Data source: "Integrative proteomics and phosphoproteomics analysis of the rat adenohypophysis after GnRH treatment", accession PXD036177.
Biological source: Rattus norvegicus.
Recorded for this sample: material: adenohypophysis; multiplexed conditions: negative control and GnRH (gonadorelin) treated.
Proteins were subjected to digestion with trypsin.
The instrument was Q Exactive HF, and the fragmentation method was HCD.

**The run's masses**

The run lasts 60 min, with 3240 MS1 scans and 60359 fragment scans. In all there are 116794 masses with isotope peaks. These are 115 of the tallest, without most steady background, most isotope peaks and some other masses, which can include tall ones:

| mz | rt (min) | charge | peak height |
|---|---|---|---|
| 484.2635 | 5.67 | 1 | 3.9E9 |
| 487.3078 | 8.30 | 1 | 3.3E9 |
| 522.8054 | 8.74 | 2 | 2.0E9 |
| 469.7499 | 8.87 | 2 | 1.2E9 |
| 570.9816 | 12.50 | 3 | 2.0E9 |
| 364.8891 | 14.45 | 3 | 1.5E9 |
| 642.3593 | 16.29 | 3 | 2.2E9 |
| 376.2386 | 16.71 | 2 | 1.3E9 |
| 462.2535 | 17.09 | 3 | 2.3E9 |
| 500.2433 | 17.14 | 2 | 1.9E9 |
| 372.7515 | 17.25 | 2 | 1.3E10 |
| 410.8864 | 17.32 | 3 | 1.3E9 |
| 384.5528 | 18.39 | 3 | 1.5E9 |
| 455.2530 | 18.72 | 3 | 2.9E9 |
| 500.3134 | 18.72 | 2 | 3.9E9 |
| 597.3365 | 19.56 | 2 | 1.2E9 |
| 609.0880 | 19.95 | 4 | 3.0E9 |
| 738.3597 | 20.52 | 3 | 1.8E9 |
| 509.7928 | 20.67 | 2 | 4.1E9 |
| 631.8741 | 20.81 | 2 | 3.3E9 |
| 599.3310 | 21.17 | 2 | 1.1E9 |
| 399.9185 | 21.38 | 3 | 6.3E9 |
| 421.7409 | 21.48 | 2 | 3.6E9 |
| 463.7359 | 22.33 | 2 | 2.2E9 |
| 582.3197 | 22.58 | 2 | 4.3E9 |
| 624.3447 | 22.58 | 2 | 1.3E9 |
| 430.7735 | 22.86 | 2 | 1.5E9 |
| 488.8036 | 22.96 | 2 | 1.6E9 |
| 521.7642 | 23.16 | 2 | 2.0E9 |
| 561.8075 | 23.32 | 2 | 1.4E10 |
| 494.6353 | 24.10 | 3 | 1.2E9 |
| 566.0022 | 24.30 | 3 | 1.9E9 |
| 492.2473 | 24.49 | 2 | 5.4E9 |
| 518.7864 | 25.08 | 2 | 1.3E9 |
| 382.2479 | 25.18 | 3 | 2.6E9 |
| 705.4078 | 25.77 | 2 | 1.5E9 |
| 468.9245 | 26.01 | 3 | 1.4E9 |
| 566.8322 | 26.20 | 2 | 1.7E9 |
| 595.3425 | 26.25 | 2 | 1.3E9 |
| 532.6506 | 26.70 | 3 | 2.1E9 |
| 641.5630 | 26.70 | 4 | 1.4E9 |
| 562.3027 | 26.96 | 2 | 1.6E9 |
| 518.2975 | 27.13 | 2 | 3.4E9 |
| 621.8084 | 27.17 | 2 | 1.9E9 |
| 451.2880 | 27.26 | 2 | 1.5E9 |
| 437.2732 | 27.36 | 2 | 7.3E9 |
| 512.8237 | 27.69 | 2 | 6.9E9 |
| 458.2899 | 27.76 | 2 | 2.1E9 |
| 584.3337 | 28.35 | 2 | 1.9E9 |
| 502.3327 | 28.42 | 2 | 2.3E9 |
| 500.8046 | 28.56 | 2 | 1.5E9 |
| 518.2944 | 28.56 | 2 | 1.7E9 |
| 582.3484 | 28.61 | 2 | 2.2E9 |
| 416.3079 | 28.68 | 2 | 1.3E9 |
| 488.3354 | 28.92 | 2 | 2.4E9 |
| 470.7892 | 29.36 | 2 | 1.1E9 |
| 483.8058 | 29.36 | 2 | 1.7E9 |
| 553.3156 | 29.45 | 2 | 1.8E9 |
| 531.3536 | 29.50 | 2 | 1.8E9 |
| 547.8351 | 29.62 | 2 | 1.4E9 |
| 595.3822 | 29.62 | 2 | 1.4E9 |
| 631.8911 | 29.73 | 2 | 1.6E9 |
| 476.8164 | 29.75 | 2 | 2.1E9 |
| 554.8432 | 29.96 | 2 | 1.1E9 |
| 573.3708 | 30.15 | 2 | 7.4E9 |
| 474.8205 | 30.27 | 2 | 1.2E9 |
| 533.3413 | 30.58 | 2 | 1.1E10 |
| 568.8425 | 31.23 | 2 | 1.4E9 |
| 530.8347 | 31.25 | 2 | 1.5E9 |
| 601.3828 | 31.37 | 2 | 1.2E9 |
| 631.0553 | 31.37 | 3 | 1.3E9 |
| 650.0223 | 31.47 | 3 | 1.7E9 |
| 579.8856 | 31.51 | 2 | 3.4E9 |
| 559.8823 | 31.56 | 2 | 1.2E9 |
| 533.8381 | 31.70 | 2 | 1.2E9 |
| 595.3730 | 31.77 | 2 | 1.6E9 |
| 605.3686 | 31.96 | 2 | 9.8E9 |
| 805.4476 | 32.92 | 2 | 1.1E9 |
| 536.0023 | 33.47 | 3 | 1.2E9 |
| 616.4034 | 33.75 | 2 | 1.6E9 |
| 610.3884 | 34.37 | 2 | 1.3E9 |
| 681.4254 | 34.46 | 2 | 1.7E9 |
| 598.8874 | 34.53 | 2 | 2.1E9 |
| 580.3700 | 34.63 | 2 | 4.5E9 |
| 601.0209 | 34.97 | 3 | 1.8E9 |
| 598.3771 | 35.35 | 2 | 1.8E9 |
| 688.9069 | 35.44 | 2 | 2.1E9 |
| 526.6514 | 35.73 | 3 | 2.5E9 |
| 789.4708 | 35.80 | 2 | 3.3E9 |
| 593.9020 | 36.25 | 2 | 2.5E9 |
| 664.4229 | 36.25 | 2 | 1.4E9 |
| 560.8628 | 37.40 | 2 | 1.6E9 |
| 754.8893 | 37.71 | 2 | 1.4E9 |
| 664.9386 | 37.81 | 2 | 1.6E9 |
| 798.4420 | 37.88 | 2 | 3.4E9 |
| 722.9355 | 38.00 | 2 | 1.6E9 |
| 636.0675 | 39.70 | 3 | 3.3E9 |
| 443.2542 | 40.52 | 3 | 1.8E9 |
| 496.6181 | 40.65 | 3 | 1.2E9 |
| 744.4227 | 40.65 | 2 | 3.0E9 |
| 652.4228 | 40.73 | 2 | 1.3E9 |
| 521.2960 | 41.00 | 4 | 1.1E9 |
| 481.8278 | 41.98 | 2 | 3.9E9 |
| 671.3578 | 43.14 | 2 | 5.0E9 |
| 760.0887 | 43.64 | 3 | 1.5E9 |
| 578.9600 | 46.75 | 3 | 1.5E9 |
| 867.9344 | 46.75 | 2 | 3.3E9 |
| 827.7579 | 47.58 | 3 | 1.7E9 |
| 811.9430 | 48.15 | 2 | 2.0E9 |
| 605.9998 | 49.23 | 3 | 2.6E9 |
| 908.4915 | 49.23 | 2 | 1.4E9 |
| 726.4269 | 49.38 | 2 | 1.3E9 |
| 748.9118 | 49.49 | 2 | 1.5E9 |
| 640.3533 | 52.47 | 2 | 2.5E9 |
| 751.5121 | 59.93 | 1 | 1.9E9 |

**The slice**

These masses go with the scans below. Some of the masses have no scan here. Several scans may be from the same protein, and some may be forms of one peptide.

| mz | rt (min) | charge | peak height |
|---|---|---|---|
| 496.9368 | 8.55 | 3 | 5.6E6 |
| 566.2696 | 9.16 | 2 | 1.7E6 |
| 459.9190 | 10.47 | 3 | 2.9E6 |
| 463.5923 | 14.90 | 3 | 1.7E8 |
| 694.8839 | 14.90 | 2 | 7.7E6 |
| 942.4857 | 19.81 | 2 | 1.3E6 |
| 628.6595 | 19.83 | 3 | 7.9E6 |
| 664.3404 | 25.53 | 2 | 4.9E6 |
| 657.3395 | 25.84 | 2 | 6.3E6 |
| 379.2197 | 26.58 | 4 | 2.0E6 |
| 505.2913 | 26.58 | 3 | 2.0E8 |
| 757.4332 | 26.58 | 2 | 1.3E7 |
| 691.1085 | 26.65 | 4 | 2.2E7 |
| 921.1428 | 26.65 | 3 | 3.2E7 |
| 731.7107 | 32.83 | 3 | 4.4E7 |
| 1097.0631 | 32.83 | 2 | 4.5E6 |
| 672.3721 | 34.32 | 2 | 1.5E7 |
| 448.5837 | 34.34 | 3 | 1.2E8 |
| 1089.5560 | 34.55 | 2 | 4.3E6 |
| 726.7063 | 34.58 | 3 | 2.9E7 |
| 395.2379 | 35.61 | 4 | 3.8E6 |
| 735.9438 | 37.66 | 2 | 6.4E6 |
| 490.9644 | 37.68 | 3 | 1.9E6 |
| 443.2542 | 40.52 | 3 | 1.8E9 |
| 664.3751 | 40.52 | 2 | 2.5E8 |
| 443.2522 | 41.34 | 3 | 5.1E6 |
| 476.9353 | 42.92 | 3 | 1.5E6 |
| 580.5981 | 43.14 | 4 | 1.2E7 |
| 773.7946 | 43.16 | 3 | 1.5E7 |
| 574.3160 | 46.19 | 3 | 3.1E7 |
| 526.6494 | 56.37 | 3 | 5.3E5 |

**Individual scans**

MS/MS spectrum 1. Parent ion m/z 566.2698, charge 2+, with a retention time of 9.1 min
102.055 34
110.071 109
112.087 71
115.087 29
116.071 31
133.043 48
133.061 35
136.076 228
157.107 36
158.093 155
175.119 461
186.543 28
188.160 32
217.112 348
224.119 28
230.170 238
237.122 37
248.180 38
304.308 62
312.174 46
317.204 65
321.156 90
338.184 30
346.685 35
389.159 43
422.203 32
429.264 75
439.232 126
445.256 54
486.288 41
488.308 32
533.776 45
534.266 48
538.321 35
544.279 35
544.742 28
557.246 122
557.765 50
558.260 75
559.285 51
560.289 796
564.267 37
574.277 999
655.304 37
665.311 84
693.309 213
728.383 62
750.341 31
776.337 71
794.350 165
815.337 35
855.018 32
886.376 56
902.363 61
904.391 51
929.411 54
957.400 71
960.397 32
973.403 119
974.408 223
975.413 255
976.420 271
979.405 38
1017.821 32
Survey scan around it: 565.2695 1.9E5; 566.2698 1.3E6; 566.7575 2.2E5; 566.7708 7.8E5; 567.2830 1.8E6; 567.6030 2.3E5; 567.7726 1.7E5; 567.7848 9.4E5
Annotated peaks: imm E 102.055 | imm R-NH3 112.087 | imm C(cam) 133.043 | imm Y 136.076 | y1-H2O 157.107 | y1-NH3 158.093 | y1 175.119 | tag ion 230.170 | b1 317.204 | y2-NH3 321.156 | y2 338.184 | y3-NH3 422.203 | y3 439.232 | parent-NH3(2+) 557.765 | b3 564.267 | y5 655.304 | a4 665.311 | b4 693.309 | b5-H2O 776.337 | b5 794.350 | y6 815.337
Suggested sequence: (tmt)-SC(cam)SETYR
Certainty: confident, 99%
Other contenders: none

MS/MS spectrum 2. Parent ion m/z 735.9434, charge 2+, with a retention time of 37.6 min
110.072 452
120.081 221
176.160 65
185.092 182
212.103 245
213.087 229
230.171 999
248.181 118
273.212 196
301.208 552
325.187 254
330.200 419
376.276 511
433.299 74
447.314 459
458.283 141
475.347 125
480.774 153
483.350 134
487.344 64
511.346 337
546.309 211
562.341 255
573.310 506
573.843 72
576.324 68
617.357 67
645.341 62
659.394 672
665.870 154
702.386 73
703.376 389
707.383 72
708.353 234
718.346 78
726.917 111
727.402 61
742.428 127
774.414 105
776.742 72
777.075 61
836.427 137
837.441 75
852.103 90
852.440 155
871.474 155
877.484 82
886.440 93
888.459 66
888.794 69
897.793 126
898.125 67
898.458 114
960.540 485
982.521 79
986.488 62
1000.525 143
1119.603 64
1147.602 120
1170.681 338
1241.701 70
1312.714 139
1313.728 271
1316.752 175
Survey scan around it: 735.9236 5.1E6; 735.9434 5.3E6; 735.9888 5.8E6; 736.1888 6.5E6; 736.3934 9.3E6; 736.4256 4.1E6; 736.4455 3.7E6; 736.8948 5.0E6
Annotated peaks: tag ion 230.171 | a1 273.212 | b1 301.208 | y1 376.276 | y2 475.347 | y6(2+) 480.774 | a3 483.350 | b3 511.346 | y6 960.540 | y8 1170.681
Suggested sequence: (tmt)-APIPC(cam)EVVK(tmt)
Certainty: confident, 98%
Other contenders: none
Another precursor seems to contribute: (tmt)-IDDPTDSK(tmt)PEDWDK(tmt)PEHIPDPDAK(tmt) [z=5] - y2 447.314 | b2 458.283 | y3 562.341 | b3 573.310 | y4 659.394 | y6 871.474 | b6 886.440

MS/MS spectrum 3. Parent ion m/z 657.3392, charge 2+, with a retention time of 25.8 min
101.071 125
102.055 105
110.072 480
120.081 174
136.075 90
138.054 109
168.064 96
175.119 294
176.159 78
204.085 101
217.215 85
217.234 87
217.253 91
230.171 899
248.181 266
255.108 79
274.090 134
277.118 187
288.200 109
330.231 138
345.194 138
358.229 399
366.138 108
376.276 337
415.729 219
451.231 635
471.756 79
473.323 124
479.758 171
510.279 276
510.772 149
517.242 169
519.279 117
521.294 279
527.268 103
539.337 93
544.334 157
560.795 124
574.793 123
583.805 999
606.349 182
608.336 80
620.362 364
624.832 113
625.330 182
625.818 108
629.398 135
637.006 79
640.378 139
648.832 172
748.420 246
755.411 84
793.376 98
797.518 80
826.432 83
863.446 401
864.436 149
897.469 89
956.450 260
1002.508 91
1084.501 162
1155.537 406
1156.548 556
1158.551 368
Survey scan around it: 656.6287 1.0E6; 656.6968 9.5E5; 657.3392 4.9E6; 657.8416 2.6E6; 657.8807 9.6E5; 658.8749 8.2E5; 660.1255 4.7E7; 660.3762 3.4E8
Annotated peaks: imm Q 101.071 | imm E 102.055 | imm F 120.081 | imm Y 136.075 | tag ion 230.171 | y2-H2O 277.118 | a1 330.231 | b1 358.229 | y3 451.231 | b6(2+) 510.279 | b2 521.294 | b3 620.362 | parent-NH3(2+) 648.832 | b4 748.420 | b5 863.446 | y7 956.450
Suggested sequence: (tmt)-QYVQDREF
Certainty: confident, 99%
Other contenders: none

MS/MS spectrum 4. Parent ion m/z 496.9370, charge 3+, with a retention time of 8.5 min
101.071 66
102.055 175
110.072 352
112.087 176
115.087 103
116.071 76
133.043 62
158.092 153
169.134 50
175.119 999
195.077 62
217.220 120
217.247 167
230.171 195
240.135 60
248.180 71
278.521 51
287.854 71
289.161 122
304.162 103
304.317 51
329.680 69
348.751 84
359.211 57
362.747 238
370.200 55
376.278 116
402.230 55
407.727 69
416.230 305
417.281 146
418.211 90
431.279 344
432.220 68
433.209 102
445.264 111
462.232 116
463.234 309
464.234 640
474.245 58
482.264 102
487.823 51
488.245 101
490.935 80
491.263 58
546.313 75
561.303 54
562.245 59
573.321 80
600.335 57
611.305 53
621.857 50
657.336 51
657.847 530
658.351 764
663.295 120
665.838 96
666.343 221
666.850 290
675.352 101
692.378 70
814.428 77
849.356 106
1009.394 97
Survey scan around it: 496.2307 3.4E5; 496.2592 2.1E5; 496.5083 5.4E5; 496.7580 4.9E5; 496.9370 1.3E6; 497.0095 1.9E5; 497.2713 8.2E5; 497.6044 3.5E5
Annotated peaks: imm Q 101.071 | imm E 102.055 | imm R-NH3 112.087 | y1-NH3 158.092 | y1 175.119 | tag ion 230.171 | y6(2+) 329.680 | y7(2+) 407.727 | b5(2+) 416.230 | b2 445.264 | y4 462.232 | parent-H2O(3+) 490.935 | parent-NH3(3+) 491.263 | b3 546.313 | y5 561.303 | b9(2+) 600.335 | b4-H2O 657.336 | b10(2+) 657.847 | y6 658.351 | b4 675.352 | b5-NH3 814.428
Suggested sequence: (tmt)-SQTERPVTADR
Certainty: confident, 99%
Other contenders: none

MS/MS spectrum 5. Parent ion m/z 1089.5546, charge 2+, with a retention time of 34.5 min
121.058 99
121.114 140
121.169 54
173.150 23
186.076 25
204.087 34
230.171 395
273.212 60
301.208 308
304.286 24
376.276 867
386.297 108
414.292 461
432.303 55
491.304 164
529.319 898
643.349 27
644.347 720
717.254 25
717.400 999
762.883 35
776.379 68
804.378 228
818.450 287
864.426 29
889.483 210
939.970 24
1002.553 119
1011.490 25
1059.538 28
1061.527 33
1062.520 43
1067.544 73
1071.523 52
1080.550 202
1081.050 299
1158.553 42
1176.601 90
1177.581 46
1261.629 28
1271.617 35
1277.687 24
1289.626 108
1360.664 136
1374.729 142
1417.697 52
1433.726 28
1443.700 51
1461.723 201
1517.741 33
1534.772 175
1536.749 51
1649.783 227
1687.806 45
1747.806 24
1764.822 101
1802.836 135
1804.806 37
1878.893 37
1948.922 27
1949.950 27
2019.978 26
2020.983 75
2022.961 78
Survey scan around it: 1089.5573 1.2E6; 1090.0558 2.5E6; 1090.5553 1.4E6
Annotated peaks: tag ion 230.171 | a1 273.212 | b1 301.208 | y1 376.276 | a2 386.297 | b2 414.292 | y2 491.304 | b3 529.319 | b4 644.347 | y4 717.400 | a5 776.379 | b5 804.378 | y5 818.450 | y6 889.483 | parent-H2O(2+) 1080.550 | parent-NH3(2+) 1081.050 | a10 1261.629 | b10-H2O 1271.617 | y10 1277.687 | b10 1289.626 | b11 1360.664 | y11 1374.729 | a12 1433.726 | b12-H2O 1443.700 | b12 1461.723 | y12-NH3 1517.741 | y12 1534.772 | y13 1649.783 | b14 1687.806 | y14-NH3 1747.806 | y14 1764.822 | b15 1802.836
Suggested sequence: (tmt)-AIN(deam)DC(cam)PTSSLATPEDK(tmt)
Certainty: confident, 99%
Other contenders: none

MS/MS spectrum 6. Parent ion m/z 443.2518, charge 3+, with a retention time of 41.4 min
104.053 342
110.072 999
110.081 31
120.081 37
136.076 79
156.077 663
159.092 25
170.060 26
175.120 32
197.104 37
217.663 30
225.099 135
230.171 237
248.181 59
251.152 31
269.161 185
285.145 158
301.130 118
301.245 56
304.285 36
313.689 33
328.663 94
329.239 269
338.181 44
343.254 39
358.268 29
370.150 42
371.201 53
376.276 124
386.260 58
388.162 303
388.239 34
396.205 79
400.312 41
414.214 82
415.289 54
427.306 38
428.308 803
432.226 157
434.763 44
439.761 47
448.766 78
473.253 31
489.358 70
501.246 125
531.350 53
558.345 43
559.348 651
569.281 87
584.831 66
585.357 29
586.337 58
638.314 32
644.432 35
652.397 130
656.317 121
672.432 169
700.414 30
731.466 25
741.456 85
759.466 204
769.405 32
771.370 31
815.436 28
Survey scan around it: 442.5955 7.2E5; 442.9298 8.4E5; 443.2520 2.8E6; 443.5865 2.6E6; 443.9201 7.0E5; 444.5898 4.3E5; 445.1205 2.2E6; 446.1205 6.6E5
Annotated peaks: imm M 104.053 | imm H 110.072 | imm Y 136.076 | y1 156.077 | int SH-CO 197.104 | int SH 225.099 | tag ion 230.171 | y2-H2O 251.152 | y2 269.161 | y4(2+) 285.145 | int HY 301.130 | a1 301.245 | y5(2+) 328.663 | b1 329.239 | int LSH 338.181 | int SHY-H2O 370.150 | int SHY 388.162 | a2 400.312 | y3-H2O 414.214 | b2 428.308 | y3 432.226 | b6-H2O(2+) 439.761 | b6(2+) 448.766 | int LSHY 501.246 | a3 531.350 | b3 559.348 | y4 569.281 | y5 656.317 | b4 672.432 | a5 731.466 | b5-H2O 741.456 | b5 759.466 | y6 769.405
Suggested sequence: (tmt)-VVMLSHYIH
Certainty: confident, 99%
Other contenders: none

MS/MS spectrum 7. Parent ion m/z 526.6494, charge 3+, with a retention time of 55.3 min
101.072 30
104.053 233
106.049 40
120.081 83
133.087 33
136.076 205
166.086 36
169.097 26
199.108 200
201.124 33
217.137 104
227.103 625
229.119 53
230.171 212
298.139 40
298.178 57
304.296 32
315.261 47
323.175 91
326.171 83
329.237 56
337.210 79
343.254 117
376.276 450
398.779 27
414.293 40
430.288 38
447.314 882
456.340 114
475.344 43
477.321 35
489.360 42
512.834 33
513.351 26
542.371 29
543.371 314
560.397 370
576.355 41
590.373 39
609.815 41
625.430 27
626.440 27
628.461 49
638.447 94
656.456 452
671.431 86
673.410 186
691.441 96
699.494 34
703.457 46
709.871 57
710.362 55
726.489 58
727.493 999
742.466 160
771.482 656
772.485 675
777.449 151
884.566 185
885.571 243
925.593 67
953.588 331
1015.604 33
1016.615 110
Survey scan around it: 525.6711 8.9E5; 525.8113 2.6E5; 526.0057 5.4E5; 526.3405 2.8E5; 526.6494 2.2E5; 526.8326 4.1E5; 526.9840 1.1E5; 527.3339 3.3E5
Annotated peaks: imm Q 101.072 | imm Y 136.076 | tag ion 230.171 | int PEA 298.139 | a1 315.261 | y4(2+) 337.210 | b1 343.254 | y1 376.276 | y2-NH3 430.288 | y2 447.314 | b2 456.340 | b3 543.371 | y3 576.355 | b4 671.431 | y4 673.410 | b5 742.466
Suggested sequence: (tmt)-IISQAYPEAK(tmt)
Certainty: confident, 99%
Other contenders: none

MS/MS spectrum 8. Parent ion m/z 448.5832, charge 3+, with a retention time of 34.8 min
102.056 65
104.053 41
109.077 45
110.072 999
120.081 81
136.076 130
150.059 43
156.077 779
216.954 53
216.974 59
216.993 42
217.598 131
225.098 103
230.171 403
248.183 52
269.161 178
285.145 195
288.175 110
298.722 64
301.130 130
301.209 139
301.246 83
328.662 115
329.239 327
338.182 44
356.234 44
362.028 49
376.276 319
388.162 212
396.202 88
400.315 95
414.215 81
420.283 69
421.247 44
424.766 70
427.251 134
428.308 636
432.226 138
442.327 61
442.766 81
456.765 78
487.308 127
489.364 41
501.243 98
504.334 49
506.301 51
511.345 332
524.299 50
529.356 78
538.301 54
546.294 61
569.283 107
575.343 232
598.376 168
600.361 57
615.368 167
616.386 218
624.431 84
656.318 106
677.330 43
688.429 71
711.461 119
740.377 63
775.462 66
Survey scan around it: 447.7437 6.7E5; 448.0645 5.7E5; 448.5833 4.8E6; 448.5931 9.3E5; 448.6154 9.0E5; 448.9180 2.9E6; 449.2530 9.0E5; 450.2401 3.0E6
Relative to scan 6, this peptide measures about 15.99 Da heavier. Shared peaks include scan 6's b2, y1, y2, y3, y4, y4(2+), y5 and y5(2+). Moved by the same mass, divided by the ion's charge: that scan's b3 to 575.343, b4 to 688.429, b5 to 775.462, b6(2+) to 456.765.
Annotated peaks: imm M 104.053 | imm H 110.072 | imm Y 136.076 | y1 156.077 | int SH 225.098 | tag ion 230.171 | y2 269.161 | y4(2+) 285.145 | int HY 301.130 | a1 301.246 | y5(2+) 328.662 | b1 329.239 | int LSH 338.182 | int SHY 388.162 | a2 400.315 | y3-H2O 414.215 | parent-CH4SO(3+) 427.251 | b2 428.308 | y3 432.226 | b6(2+) 456.765 | int LSHY 501.243 | b3-CH4SO 511.345 | b7(2+) 538.301 | y4 569.283 | b3 575.343 | b4-CH4SO 624.431 | y5 656.318 | b4 688.429 | b5-CH4SO 711.461 | b5 775.462
Suggested sequence: (tmt)-VVM(ox)LSHYIH
Certainty: confident, 99%
Other contenders: none

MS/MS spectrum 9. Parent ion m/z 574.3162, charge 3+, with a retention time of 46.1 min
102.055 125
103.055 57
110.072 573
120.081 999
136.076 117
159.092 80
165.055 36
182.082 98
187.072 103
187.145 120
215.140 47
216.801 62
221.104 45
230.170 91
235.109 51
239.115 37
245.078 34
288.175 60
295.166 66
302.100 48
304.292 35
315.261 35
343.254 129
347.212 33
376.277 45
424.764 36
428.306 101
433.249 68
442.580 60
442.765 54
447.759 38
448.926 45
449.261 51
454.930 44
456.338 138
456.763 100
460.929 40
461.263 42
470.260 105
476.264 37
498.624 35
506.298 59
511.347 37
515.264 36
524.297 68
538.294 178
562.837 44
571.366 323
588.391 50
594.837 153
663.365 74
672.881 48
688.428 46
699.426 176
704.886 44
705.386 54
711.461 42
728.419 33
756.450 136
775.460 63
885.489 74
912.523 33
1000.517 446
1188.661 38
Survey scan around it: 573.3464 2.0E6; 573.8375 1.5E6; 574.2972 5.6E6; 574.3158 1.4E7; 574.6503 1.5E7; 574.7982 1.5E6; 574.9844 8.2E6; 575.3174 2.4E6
Against scan 8, the neutral mass is about 377.20 Da heavier. Recurring here: scan 8's b2, b4, b5, b6(2+) and b7(2+).
Annotated peaks: imm H 110.072 | imm Y 136.076 | y1 182.082 | tag ion 230.170 | y2 295.166 | b2 428.306 | b6-H2O(2+) 447.759 | b6(2+) 456.763 | b3-CH4SO 511.347 | y4-H2O 515.264 | b7(2+) 538.294 | b8(2+) 594.837 | b9(2+) 663.365 | b4 688.428 | b10-H2O(2+) 704.886 | b10-H2O(2+) iso1 705.386 | b5-CH4SO 711.461 | b5 775.460 | b6 912.523 | b8 1188.661
Suggested sequence: (tmt)-VVM(ox)LSHYIHTLY
Certainty: confident, 99%
Other contenders: none

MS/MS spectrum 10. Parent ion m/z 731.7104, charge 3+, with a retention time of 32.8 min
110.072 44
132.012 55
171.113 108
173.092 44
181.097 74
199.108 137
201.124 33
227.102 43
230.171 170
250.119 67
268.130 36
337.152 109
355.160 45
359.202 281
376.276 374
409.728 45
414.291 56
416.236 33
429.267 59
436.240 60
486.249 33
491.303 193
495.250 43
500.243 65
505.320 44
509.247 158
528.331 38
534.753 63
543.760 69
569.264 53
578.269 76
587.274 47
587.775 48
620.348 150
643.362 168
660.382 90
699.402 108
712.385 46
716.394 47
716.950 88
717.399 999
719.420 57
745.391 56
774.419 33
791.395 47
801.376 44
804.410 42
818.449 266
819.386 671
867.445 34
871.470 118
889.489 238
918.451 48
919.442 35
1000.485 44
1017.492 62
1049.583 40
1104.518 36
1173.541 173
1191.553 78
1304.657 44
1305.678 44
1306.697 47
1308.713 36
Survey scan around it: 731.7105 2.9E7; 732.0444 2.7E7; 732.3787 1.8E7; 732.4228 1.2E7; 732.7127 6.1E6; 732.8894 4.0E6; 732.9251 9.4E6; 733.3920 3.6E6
Relative to scan 5, this peptide measures about 15.01 Da heavier. Recurring here: scan 5's b2, y1, y2, y4, y5 and y6.
Annotated peaks: int TP-CO 171.113 | int AT 173.092 | int TP-H2O 181.097 | int TP 199.108 | int SL 201.124 | int PE 227.102 | tag ion 230.171 | y4(2+) 359.202 | y1 376.276 | y5(2+) 409.728 | b2 414.291 | y6-H2O(2+) 436.240 | y2 491.303 | b3 528.331 | y3 620.348 | b4 643.362 | y4 717.399 | y5 818.449 | y6-H2O 871.470 | y6 889.489 | b7 1017.492 | b8 1104.518 | b9-H2O 1173.541 | b9 1191.553
Suggested sequence: (tmt)-AINDC(cam)P(ox)TSSLATPEDK(tmt)
Certainty: likely, 65%
Other contenders: something unlisted (unlikely, 35%)

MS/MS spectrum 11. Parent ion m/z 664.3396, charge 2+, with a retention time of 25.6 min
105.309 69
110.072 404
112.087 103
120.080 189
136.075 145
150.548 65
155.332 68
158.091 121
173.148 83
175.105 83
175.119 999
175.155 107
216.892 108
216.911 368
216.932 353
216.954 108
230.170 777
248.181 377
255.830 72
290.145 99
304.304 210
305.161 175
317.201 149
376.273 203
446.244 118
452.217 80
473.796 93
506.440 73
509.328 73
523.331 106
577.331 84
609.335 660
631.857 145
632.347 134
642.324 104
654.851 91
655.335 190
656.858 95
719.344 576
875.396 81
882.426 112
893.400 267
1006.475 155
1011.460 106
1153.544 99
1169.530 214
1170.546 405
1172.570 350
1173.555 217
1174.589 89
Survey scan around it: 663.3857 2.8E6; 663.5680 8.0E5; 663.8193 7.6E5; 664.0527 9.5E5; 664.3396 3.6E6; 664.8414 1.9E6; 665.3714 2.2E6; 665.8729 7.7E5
Annotated peaks: imm R-NH3 112.087 | imm F 120.080 | y1-NH3 158.091 | y1 175.119 | tag ion 230.170 | y2-NH3 305.161 | b1 317.201 | b2 446.244 | y5 609.335 | parent-H2O(2+) 655.335 | b5 719.344 | b7-H2O 875.396 | y8 882.426 | b7 893.400 | b8 1006.475 | y9 1011.460 | b9 1153.544
Suggested sequence: (tmt)-SETGDSSIFR
Certainty: confident, 99%
Other contenders: none

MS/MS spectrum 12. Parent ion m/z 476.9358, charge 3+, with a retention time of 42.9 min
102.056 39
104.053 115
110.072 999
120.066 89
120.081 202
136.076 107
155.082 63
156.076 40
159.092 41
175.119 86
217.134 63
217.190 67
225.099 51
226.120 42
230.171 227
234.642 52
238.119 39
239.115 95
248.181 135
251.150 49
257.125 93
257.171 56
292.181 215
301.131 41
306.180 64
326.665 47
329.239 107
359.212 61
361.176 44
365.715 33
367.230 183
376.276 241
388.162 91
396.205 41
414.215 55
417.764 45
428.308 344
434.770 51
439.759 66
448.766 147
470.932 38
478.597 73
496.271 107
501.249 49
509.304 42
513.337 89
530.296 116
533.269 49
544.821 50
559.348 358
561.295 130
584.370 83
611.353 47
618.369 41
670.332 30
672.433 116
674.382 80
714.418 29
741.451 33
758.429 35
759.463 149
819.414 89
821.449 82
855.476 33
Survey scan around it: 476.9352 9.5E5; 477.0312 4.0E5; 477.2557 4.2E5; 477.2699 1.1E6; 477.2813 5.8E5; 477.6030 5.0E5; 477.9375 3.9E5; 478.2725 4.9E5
Against scan 6, this peptide measures about 101.05 Da heavier. Shared peaks include scan 6's b1, b2, b3, b4, b5 and b6(2+). Moved by the same mass: scan 6's y1 to 257.125 (y2 here), y3 to 533.269 (y4 here), y4 to 670.332 (y5 here).
Annotated peaks: y1-H2O 102.056 | imm M 104.053 | imm H 110.072 | y1 120.066 | imm Y 136.076 | int SH 225.099 | tag ion 230.171 | y2-H2O 239.115 | int IH 251.150 | y2 257.125 | int HY 301.131 | y5-H2O(2+) 326.665 | b1 329.239 | int SHY 388.162 | int HYI 414.215 | b2 428.308 | b6-H2O(2+) 439.759 | b6(2+) 448.766 | parent-H2O(3+) 470.932 | y8(2+) 501.249 | b7(2+) 530.296 | y4 533.269 | b3 559.348 | y5 670.332 | b4 672.433 | b5-H2O 741.451 | b5 759.463
Suggested sequence: (tmt)-VVMLSHYIHT
Certainty: confident, 99%
Other contenders: none

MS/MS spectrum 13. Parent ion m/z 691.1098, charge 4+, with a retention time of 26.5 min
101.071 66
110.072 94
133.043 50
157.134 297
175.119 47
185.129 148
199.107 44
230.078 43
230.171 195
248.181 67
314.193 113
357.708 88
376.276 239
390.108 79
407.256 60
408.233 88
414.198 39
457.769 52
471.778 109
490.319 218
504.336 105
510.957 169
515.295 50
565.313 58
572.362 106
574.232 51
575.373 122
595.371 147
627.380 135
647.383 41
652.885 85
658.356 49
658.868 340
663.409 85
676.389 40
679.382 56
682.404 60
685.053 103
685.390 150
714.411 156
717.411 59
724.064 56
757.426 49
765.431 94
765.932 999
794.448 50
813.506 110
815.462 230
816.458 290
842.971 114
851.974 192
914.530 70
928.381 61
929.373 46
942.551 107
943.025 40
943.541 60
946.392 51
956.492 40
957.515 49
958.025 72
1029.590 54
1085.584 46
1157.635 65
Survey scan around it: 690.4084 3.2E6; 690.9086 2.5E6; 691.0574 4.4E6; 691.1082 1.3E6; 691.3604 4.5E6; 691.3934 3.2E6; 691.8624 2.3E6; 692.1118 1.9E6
Annotated peaks: imm Q 101.071 | imm C(cam) 133.043 | a2 157.134 | b2 185.129 | int PT 199.107 | int ND 230.078 | tag ion 230.171 | y1 376.276 | int NDC(cam) 390.108 | b4 414.198 | y2 504.336 | y9(3+) 510.957 | b5 574.232 | y3 575.373 | y6(2+) 595.371 | y7(2+) 652.885 | y8(2+) 717.411 | y9-NH3(2+) 757.426 | y9(2+) 765.932 | y10(2+) 816.458 | y11-H2O(2+) 842.971 | y11(2+) 851.974 | b9-H2O 928.381 | b9-NH3 929.373 | y13-H2O(2+) 943.025 | b9 946.392 | int PEDK(tmt)EQ 956.492 | y16-H2O(2+) 1085.584
Suggested sequence: AINDC(cam)PTSSLATPEDK(tmt)EQAQK(tmt)
Certainty: confident, 99%
Other contenders: none

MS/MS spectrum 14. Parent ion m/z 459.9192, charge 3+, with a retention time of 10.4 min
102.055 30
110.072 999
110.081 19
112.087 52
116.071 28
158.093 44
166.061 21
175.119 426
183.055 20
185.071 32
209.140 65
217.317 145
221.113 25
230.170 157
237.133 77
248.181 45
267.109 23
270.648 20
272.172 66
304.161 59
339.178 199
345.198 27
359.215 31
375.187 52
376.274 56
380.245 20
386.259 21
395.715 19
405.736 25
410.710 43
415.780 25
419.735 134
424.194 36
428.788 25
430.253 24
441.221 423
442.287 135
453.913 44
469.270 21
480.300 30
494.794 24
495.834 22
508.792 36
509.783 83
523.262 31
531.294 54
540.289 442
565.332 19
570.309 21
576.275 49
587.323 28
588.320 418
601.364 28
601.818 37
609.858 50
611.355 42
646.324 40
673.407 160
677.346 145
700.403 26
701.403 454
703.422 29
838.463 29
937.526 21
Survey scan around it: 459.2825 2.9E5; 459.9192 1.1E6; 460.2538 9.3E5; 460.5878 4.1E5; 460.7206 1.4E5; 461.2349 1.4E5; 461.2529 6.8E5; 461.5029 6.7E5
Annotated peaks: imm E 102.055 | imm H 110.072 | imm R-NH3 112.087 | y1-NH3 158.093 | y1 175.119 | int HV-CO 209.140 | y3(2+) 221.113 | tag ion 230.170 | int HV 237.133 | int HE 267.109 | y4(2+) 270.648 | y2 304.161 | y5(2+) 339.178 | b1 359.215 | b6(2+) 419.735 | y3-NH3 424.194 | b2 430.253 | y3 441.221 | parent-H2O(3+) 453.913 | b7(2+) 469.270 | y4-NH3 523.262 | b3 531.294 | y4 540.289 | b4-H2O 570.309 | b4 588.320 | a5 673.407 | y5 677.346 | b5 701.403 | b6 838.463 | b7 937.526
Suggested sequence: (tmt)-EATGLHVHER
Certainty: confident, 99%
Other contenders: none

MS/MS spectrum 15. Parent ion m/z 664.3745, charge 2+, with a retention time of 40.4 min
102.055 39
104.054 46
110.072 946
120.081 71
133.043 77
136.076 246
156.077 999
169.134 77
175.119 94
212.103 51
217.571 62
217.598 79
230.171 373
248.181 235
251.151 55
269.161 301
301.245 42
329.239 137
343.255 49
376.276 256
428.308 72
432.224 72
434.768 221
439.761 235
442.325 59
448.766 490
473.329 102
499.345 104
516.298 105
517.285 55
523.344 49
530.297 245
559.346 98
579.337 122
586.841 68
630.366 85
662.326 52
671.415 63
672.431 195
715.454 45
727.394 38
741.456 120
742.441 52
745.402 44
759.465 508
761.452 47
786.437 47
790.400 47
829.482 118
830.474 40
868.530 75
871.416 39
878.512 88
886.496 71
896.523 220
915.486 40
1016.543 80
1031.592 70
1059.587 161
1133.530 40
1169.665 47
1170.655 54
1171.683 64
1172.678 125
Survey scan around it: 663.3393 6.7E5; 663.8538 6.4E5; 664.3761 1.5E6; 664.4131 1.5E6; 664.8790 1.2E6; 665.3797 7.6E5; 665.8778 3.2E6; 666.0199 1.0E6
The same neutral mass as scan 6, at another charge. The peaks in common include that scan's b2, b3, b4, b5, b6(2+), y1, y2 and y3.
Annotated peaks: imm M 104.054 | imm H 110.072 | imm Y 136.076 | y1 156.077 | tag ion 230.171 | y2-H2O 251.151 | y2 269.161 | a1 301.245 | b1 329.239 | b2 428.308 | y3 432.224 | b6-H2O(2+) 439.761 | b6(2+) 448.766 | b7(2+) 530.297 | b3 559.346 | b8(2+) 586.841 | b4 672.431 | b5-H2O 741.456 | b5 759.465 | a6 868.530 | b6-H2O 878.512 | b6 896.523 | a7 1031.592 | b7 1059.587 | b8 1172.678
Suggested sequence: (tmt)-VVMLSHYIH
Certainty: confident, 99%
Other contenders: none

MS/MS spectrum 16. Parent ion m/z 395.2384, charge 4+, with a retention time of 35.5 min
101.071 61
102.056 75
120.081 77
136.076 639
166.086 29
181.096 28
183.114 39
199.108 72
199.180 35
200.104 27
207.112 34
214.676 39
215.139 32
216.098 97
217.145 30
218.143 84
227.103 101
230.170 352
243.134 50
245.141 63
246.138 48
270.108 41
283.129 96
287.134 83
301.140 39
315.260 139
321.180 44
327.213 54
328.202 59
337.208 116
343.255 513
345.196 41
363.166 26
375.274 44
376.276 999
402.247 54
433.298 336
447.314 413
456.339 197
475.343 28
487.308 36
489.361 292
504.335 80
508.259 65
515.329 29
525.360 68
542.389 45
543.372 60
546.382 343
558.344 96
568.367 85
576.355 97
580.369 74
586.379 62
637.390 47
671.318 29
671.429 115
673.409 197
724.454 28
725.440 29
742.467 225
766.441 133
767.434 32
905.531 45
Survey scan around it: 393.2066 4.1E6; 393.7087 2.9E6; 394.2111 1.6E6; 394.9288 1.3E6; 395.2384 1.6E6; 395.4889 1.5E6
Same neutral mass as scan 7, in a different charge state, but 20 min earlier. The peaks in common include scan 7's b3, b4, b5, y1, y2, y3, y4 and y4(2+).
Annotated peaks: imm Q 101.071 | imm E 102.056 | imm Y 136.076 | int PE-CO 199.108 | int QA 200.104 | int SQ 216.098 | int PE 227.103 | tag ion 230.170 | int SQA 287.134 | a1 315.260 | y4-H2O(2+) 328.202 | y4(2+) 337.208 | b1 343.255 | int QAY 363.166 | y1 376.276 | y2 447.314 | b2 456.339 | b3-H2O 525.360 | b3 543.372 | y3-H2O 558.344 | y3 576.355 | b4 671.429 | y4 673.409 | b5-H2O 724.454 | b5-NH3 725.440 | b5 742.467 | b6 905.531
Suggested sequence: (tmt)-IISQAYPEAK(tmt)
Certainty: confident, 99%
Other contenders: none

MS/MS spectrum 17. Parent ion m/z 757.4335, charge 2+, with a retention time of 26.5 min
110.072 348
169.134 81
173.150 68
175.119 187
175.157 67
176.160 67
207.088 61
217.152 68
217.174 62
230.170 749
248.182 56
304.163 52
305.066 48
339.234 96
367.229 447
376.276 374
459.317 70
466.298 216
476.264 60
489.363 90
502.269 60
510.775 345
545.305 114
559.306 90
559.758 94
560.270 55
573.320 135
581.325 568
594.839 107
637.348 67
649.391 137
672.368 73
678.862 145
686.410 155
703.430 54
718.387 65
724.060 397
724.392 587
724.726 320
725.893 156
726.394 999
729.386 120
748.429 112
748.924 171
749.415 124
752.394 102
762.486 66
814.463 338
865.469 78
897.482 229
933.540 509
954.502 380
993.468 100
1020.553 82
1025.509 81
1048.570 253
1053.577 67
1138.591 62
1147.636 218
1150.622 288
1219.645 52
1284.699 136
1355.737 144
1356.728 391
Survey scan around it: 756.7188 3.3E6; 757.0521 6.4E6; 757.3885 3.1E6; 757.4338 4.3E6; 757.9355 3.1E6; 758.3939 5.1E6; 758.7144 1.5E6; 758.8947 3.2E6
Annotated peaks: imm H 110.072 | tag ion 230.170 | a1 339.234 | b1 367.229 | y1 376.276 | b2 466.298 | y2 489.363 | b3 581.325 | y3 649.391 | a5 724.392 | parent-H2O(2+) 748.429 | parent-NH3(2+) 748.924 | b5 752.394 | b6 865.469 | y6 933.540 | b7 1025.509 | y7 1048.570 | b8 1138.591 | y8 1147.636
Suggested sequence: (tmt)-HVDGNLC(cam)IK(tmt)
Certainty: confident, 99%
Other contenders: none

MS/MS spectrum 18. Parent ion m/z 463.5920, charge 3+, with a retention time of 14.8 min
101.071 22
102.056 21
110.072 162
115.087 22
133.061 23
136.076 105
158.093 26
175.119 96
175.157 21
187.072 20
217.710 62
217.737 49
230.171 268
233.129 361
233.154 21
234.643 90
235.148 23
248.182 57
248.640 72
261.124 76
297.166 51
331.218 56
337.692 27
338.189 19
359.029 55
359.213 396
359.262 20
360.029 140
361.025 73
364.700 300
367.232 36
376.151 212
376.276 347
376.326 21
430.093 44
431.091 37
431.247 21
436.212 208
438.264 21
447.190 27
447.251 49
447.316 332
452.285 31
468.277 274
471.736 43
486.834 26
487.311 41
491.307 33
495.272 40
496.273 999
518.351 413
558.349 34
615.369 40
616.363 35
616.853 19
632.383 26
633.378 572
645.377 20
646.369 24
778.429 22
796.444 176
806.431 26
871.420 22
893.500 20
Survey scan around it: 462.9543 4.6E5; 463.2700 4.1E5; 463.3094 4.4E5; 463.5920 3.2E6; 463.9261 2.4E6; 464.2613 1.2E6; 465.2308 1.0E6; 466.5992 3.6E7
Annotated peaks: imm E 102.056 | imm H 110.072 | imm Y 136.076 | int DA 187.072 | tag ion 230.171 | int PY-CO 233.129 | b2(2+) 248.640 | int PY 261.124 | b3(2+) 297.166 | a1 331.218 | b1 359.213 | int PYD 376.151 | y1 376.276 | b5(2+) 436.212 | int PYDA 447.190 | y6(2+) 447.251 | y2 447.316 | a2 468.277 | b6(2+) 471.736 | b2 496.273 | y3 518.351 | y4-H2O 615.369 | y4 633.378 | y5-H2O 778.429 | y5 796.444 | b5 871.420 | y6 893.500
Suggested sequence: (tmt)-EHPYDAAK(tmt)
Certainty: confident, 99%
Other contenders: none

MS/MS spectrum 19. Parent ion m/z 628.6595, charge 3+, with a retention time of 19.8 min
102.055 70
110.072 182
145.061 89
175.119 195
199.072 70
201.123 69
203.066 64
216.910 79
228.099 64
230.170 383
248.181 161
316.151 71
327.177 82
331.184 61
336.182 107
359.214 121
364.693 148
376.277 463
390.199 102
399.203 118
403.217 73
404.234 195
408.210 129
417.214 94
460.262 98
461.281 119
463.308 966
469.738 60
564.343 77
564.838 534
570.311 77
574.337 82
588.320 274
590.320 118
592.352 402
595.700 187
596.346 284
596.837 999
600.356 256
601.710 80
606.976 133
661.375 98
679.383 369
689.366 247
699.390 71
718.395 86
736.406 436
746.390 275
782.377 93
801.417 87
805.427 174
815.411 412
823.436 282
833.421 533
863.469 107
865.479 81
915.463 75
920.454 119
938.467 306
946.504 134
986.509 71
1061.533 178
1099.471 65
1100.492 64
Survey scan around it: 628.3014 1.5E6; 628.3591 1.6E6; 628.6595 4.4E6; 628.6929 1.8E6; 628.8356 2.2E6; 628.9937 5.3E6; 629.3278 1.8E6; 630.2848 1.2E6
Annotated peaks: imm E 102.055 | int GS 145.061 | int SL 201.123 | int DS 203.066 | tag ion 230.170 | int SLD 316.151 | y1 376.277 | y6-H2O(2+) 403.217 | b2 404.234 | y2 463.308 | y7(2+) 469.738 | b4-H2O 570.311 | y3-H2O 574.337 | b4 588.320 | y3 592.352 | y4-H2O 661.375 | y4 679.383 | b5 689.366 | y5-H2O 718.395 | y5 736.406 | b6 746.390 | y6-H2O 805.427 | b7-H2O 815.411 | y6 823.436 | b7 833.421 | y7-H2O 920.454 | y7 938.467 | b8 946.504 | b9 1061.533
Suggested sequence: (tmt)-SSPSTGSLDSGSESK(tmt)
Certainty: confident, 99%
Other contenders: none

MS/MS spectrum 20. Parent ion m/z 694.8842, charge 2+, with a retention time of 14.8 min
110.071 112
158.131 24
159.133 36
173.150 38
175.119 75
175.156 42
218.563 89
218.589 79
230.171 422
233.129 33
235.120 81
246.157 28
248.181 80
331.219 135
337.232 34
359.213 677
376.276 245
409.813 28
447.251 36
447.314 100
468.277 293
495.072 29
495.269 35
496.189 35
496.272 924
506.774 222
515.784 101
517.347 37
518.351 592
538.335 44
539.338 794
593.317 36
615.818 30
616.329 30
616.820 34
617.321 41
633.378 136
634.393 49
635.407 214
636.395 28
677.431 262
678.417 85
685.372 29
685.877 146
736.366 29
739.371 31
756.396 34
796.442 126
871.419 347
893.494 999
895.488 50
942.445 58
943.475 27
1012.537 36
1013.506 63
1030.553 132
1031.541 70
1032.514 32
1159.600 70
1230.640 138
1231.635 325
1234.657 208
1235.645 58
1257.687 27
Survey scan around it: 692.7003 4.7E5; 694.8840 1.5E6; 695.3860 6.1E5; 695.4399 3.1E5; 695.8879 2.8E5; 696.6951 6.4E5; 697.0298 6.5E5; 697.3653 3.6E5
The same neutral mass as scan 18, at another charge and at about the same time. Shared peaks include scan 18's b5, y1, y2, y3, y4, y5, y6 and y6(2+).
Annotated peaks: imm H 110.071 | tag ion 230.171 | int HP 235.120 | a1 331.219 | b1 359.213 | y1 376.276 | y6(2+) 447.251 | y2 447.314 | a2 468.277 | b2 496.272 | y7-H2O(2+) 506.774 | y7(2+) 515.784 | y3 518.351 | y4 633.378 | parent-H2O(2+) 685.877 | b4 756.396 | y5 796.442 | b5 871.419 | y6 893.494 | b6 942.445 | y7-H2O 1012.537 | y7 1030.553
Suggested sequence: (tmt)-EHPYDAAK(tmt)
Certainty: confident, 99%
Other contenders: none

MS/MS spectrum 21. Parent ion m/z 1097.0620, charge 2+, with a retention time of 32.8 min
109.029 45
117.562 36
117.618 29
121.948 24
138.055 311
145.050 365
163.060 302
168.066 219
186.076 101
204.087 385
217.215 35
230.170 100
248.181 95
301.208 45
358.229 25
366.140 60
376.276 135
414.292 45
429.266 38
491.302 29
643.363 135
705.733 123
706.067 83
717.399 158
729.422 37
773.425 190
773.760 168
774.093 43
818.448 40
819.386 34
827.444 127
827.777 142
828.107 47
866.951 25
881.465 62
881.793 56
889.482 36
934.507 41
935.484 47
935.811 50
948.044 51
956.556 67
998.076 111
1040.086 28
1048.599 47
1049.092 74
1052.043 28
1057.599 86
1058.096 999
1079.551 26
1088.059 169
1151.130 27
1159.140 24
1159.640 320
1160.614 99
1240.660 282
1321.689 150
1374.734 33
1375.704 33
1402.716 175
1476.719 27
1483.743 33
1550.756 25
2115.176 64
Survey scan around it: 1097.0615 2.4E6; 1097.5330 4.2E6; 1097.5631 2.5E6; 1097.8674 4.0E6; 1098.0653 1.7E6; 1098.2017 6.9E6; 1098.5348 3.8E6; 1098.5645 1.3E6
Annotated peaks: tag ion 230.170 | b1 301.208 | y1 376.276 | b2 414.292 | y2 491.302 | b4 643.363 | y4 717.399 | y5 818.448 | y6 889.482 | parent-H2O(2+) 1088.059 | b12 1476.719 | y12 1550.756
Suggested sequence: (tmt)-AINDC(cam)P(ox)TSSLATPEDK(tmt)
Certainty: unlikely, 35%
Other contenders: something unlisted (likely, 65%)

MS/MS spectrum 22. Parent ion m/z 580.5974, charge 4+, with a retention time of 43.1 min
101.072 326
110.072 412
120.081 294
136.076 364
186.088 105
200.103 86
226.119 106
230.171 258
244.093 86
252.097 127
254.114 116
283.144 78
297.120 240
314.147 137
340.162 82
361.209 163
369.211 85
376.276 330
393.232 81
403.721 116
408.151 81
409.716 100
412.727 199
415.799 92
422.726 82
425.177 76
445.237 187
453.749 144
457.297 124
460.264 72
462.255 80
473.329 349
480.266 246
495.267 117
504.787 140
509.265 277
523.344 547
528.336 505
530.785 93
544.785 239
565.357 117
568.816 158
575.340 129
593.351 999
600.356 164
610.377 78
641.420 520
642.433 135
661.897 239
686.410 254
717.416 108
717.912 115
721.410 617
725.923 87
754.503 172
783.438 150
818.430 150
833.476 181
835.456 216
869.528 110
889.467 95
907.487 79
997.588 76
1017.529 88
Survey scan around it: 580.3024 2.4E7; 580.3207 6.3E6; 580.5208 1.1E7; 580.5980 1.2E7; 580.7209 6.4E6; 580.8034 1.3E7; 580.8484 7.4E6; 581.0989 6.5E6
Annotated peaks: imm Q 101.072 | imm Y 136.076 | tag ion 230.171 | y1 376.276 | y3(2+) 415.799 | b2 457.297 | y2 473.329 | y5(2+) 523.344 | b3 528.336 | b4 641.420 | y7(2+) 661.897 | y8-NH3(2+) 717.416 | y8-NH3(2+) iso1 717.912 | y8(2+) 725.923 | b5 754.503 | y9(2+) 783.438 | b6 869.528 | b7 997.588
Suggested sequence: (tmt)-VQALLDQYNSQK(tmt)PK(tmt)
Certainty: confident, 99%
Other contenders: none

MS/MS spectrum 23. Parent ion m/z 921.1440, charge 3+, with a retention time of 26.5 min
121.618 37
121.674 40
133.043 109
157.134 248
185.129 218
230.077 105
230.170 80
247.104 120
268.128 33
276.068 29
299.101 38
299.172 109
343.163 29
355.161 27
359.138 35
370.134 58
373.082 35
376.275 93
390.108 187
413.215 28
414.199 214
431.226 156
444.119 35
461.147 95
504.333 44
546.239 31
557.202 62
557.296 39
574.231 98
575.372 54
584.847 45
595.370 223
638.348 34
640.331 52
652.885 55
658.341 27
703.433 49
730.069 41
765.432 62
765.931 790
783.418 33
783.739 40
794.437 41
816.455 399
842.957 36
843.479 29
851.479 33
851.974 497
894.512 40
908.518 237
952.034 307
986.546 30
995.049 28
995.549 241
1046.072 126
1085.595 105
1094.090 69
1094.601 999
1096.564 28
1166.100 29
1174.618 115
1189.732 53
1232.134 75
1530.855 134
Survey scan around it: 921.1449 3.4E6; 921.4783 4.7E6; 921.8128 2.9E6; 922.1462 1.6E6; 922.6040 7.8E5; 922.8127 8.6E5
Same neutral mass as scan 13, at another charge and at about the same time. Recurring here: that scan's y1, y2, y3, y6(2+), y7(2+), y9(2+), y10(2+) and y11(2+).
Annotated peaks: imm C(cam) 133.043 | a2 157.134 | b2 185.129 | int ND 230.077 | tag ion 230.170 | int DC(cam) 276.068 | b3 299.172 | int IND 343.163 | int C(cam)PT 359.138 | y1 376.275 | int NDC(cam) 390.108 | b4 414.199 | y2 504.333 | a5 546.239 | b5-NH3 557.202 | int PTSSLA 557.296 | b5 574.231 | y3 575.372 | y6(2+) 595.370 | y7(2+) 652.885 | y4 703.433 | y9(2+) 765.931 | y10(2+) 816.455 | y11(2+) 851.974 | y12(2+) 908.518 | y13(2+) 952.034 | y14-H2O(2+) 986.546 | y14(2+) 995.549 | y15(2+) 1046.072 | y16-H2O(2+) 1085.595 | y16(2+) 1094.601 | y17-NH3(2+) 1166.100 | y17(2+) 1174.618 | y6 1189.732 | y18(2+) 1232.134 | y9 1530.855
Suggested sequence: AINDC(cam)PTSSLATPEDK(tmt)EQAQK(tmt)
Certainty: confident, 99%
Other contenders: none

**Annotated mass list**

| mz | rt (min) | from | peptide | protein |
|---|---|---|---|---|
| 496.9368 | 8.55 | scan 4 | (tmt)-SQTERPVTADR | Sipa1l1 |
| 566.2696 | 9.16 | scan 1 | (tmt)-SC(cam)SETYR | Sipa1l1 |
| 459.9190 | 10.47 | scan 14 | (tmt)-EATGLHVHER | Arid2 |
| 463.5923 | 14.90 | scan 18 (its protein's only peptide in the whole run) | (tmt)-EHPYDAAK(tmt) | Atp6v1f (rests on one peptide) |
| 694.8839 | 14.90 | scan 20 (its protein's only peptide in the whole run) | (tmt)-EHPYDAAK(tmt) | Atp6v1f (rests on one peptide) |
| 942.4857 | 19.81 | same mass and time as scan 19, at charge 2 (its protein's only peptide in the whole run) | (tmt)-SSPSTGSLDSGSESK(tmt) | Acap2 (rests on one peptide) |
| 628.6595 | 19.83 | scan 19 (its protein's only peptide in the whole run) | (tmt)-SSPSTGSLDSGSESK(tmt) | Acap2 (rests on one peptide) |
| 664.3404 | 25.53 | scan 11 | (tmt)-SETGDSSIFR | Sipa1l1 |
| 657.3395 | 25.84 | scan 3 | (tmt)-QYVQDREF | Prl |
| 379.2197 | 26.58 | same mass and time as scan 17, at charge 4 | (tmt)-HVDGNLC(cam)IK(tmt) | Srp9 |
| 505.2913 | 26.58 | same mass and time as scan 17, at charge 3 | (tmt)-HVDGNLC(cam)IK(tmt) | Srp9 |
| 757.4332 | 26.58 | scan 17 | (tmt)-HVDGNLC(cam)IK(tmt) | Srp9 |
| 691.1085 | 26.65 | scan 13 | AINDC(cam)PTSSLATPEDK(tmt)EQAQK(tmt) | Prl |
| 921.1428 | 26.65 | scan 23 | AINDC(cam)PTSSLATPEDK(tmt)EQAQK(tmt) | Prl |
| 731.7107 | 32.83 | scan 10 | (tmt)-AINDC(cam)P(ox)TSSLATPEDK(tmt) (uncertain) | Prl, if the peptide is right |
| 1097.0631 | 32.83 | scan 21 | (tmt)-AINDC(cam)P(ox)TSSLATPEDK(tmt) (only a guess) | Prl, if the peptide is right |
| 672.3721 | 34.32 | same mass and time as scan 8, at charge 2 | (tmt)-VVM(ox)LSHYIH | Prl |
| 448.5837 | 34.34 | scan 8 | (tmt)-VVM(ox)LSHYIH | Prl |
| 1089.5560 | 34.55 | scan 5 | (tmt)-AIN(deam)DC(cam)PTSSLATPEDK(tmt) | Prl |
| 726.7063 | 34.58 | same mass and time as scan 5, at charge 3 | (tmt)-AIN(deam)DC(cam)PTSSLATPEDK(tmt) | Prl |
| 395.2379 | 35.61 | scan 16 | (tmt)-IISQAYPEAK(tmt) | Prl |
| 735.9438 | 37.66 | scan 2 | (tmt)-APIPC(cam)EVVK(tmt) | Arid2 |
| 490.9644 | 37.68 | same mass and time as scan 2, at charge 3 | (tmt)-APIPC(cam)EVVK(tmt) | Arid2 |
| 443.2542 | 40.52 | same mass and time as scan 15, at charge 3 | (tmt)-VVMLSHYIH | Prl |
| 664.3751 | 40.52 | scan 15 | (tmt)-VVMLSHYIH | Prl |
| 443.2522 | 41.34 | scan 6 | (tmt)-VVMLSHYIH | Prl |
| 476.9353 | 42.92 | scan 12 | (tmt)-VVMLSHYIHT | Prl |
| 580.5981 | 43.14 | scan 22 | (tmt)-VQALLDQYNSQK(tmt)PK(tmt) | Cat |
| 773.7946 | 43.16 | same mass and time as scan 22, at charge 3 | (tmt)-VQALLDQYNSQK(tmt)PK(tmt) | Cat |
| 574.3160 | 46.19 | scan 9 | (tmt)-VVM(ox)LSHYIHTLY | Prl |
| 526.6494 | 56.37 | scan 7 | (tmt)-IISQAYPEAK(tmt) | Prl |

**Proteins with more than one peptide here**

- Scans 1, 4 and 11: 3 peptides of Signal-induced proliferation-associated 1-like protein 1 (Sipa1l1, O35412). These scans cover residues 7-17, 288-297 and 1075-1081 of its 1822 residues.
- Scans 2 and 14: 2 peptides of AT-rich interactive domain-containing protein 2 (Arid2, D3ZJU0). These scans cover residues 707-715 and 1244-1253 of its 1826 residues.
- Scans 3, 5, 6, 7, 8, 9, 12, 13, 15, 16 and 23: 7 peptides of Prolactin (Prl, P01237). These scans cover residues 49-60, 70-77, 81-101 and 160-169 of its 226 residues. Scans 10 and 21 may belong here too.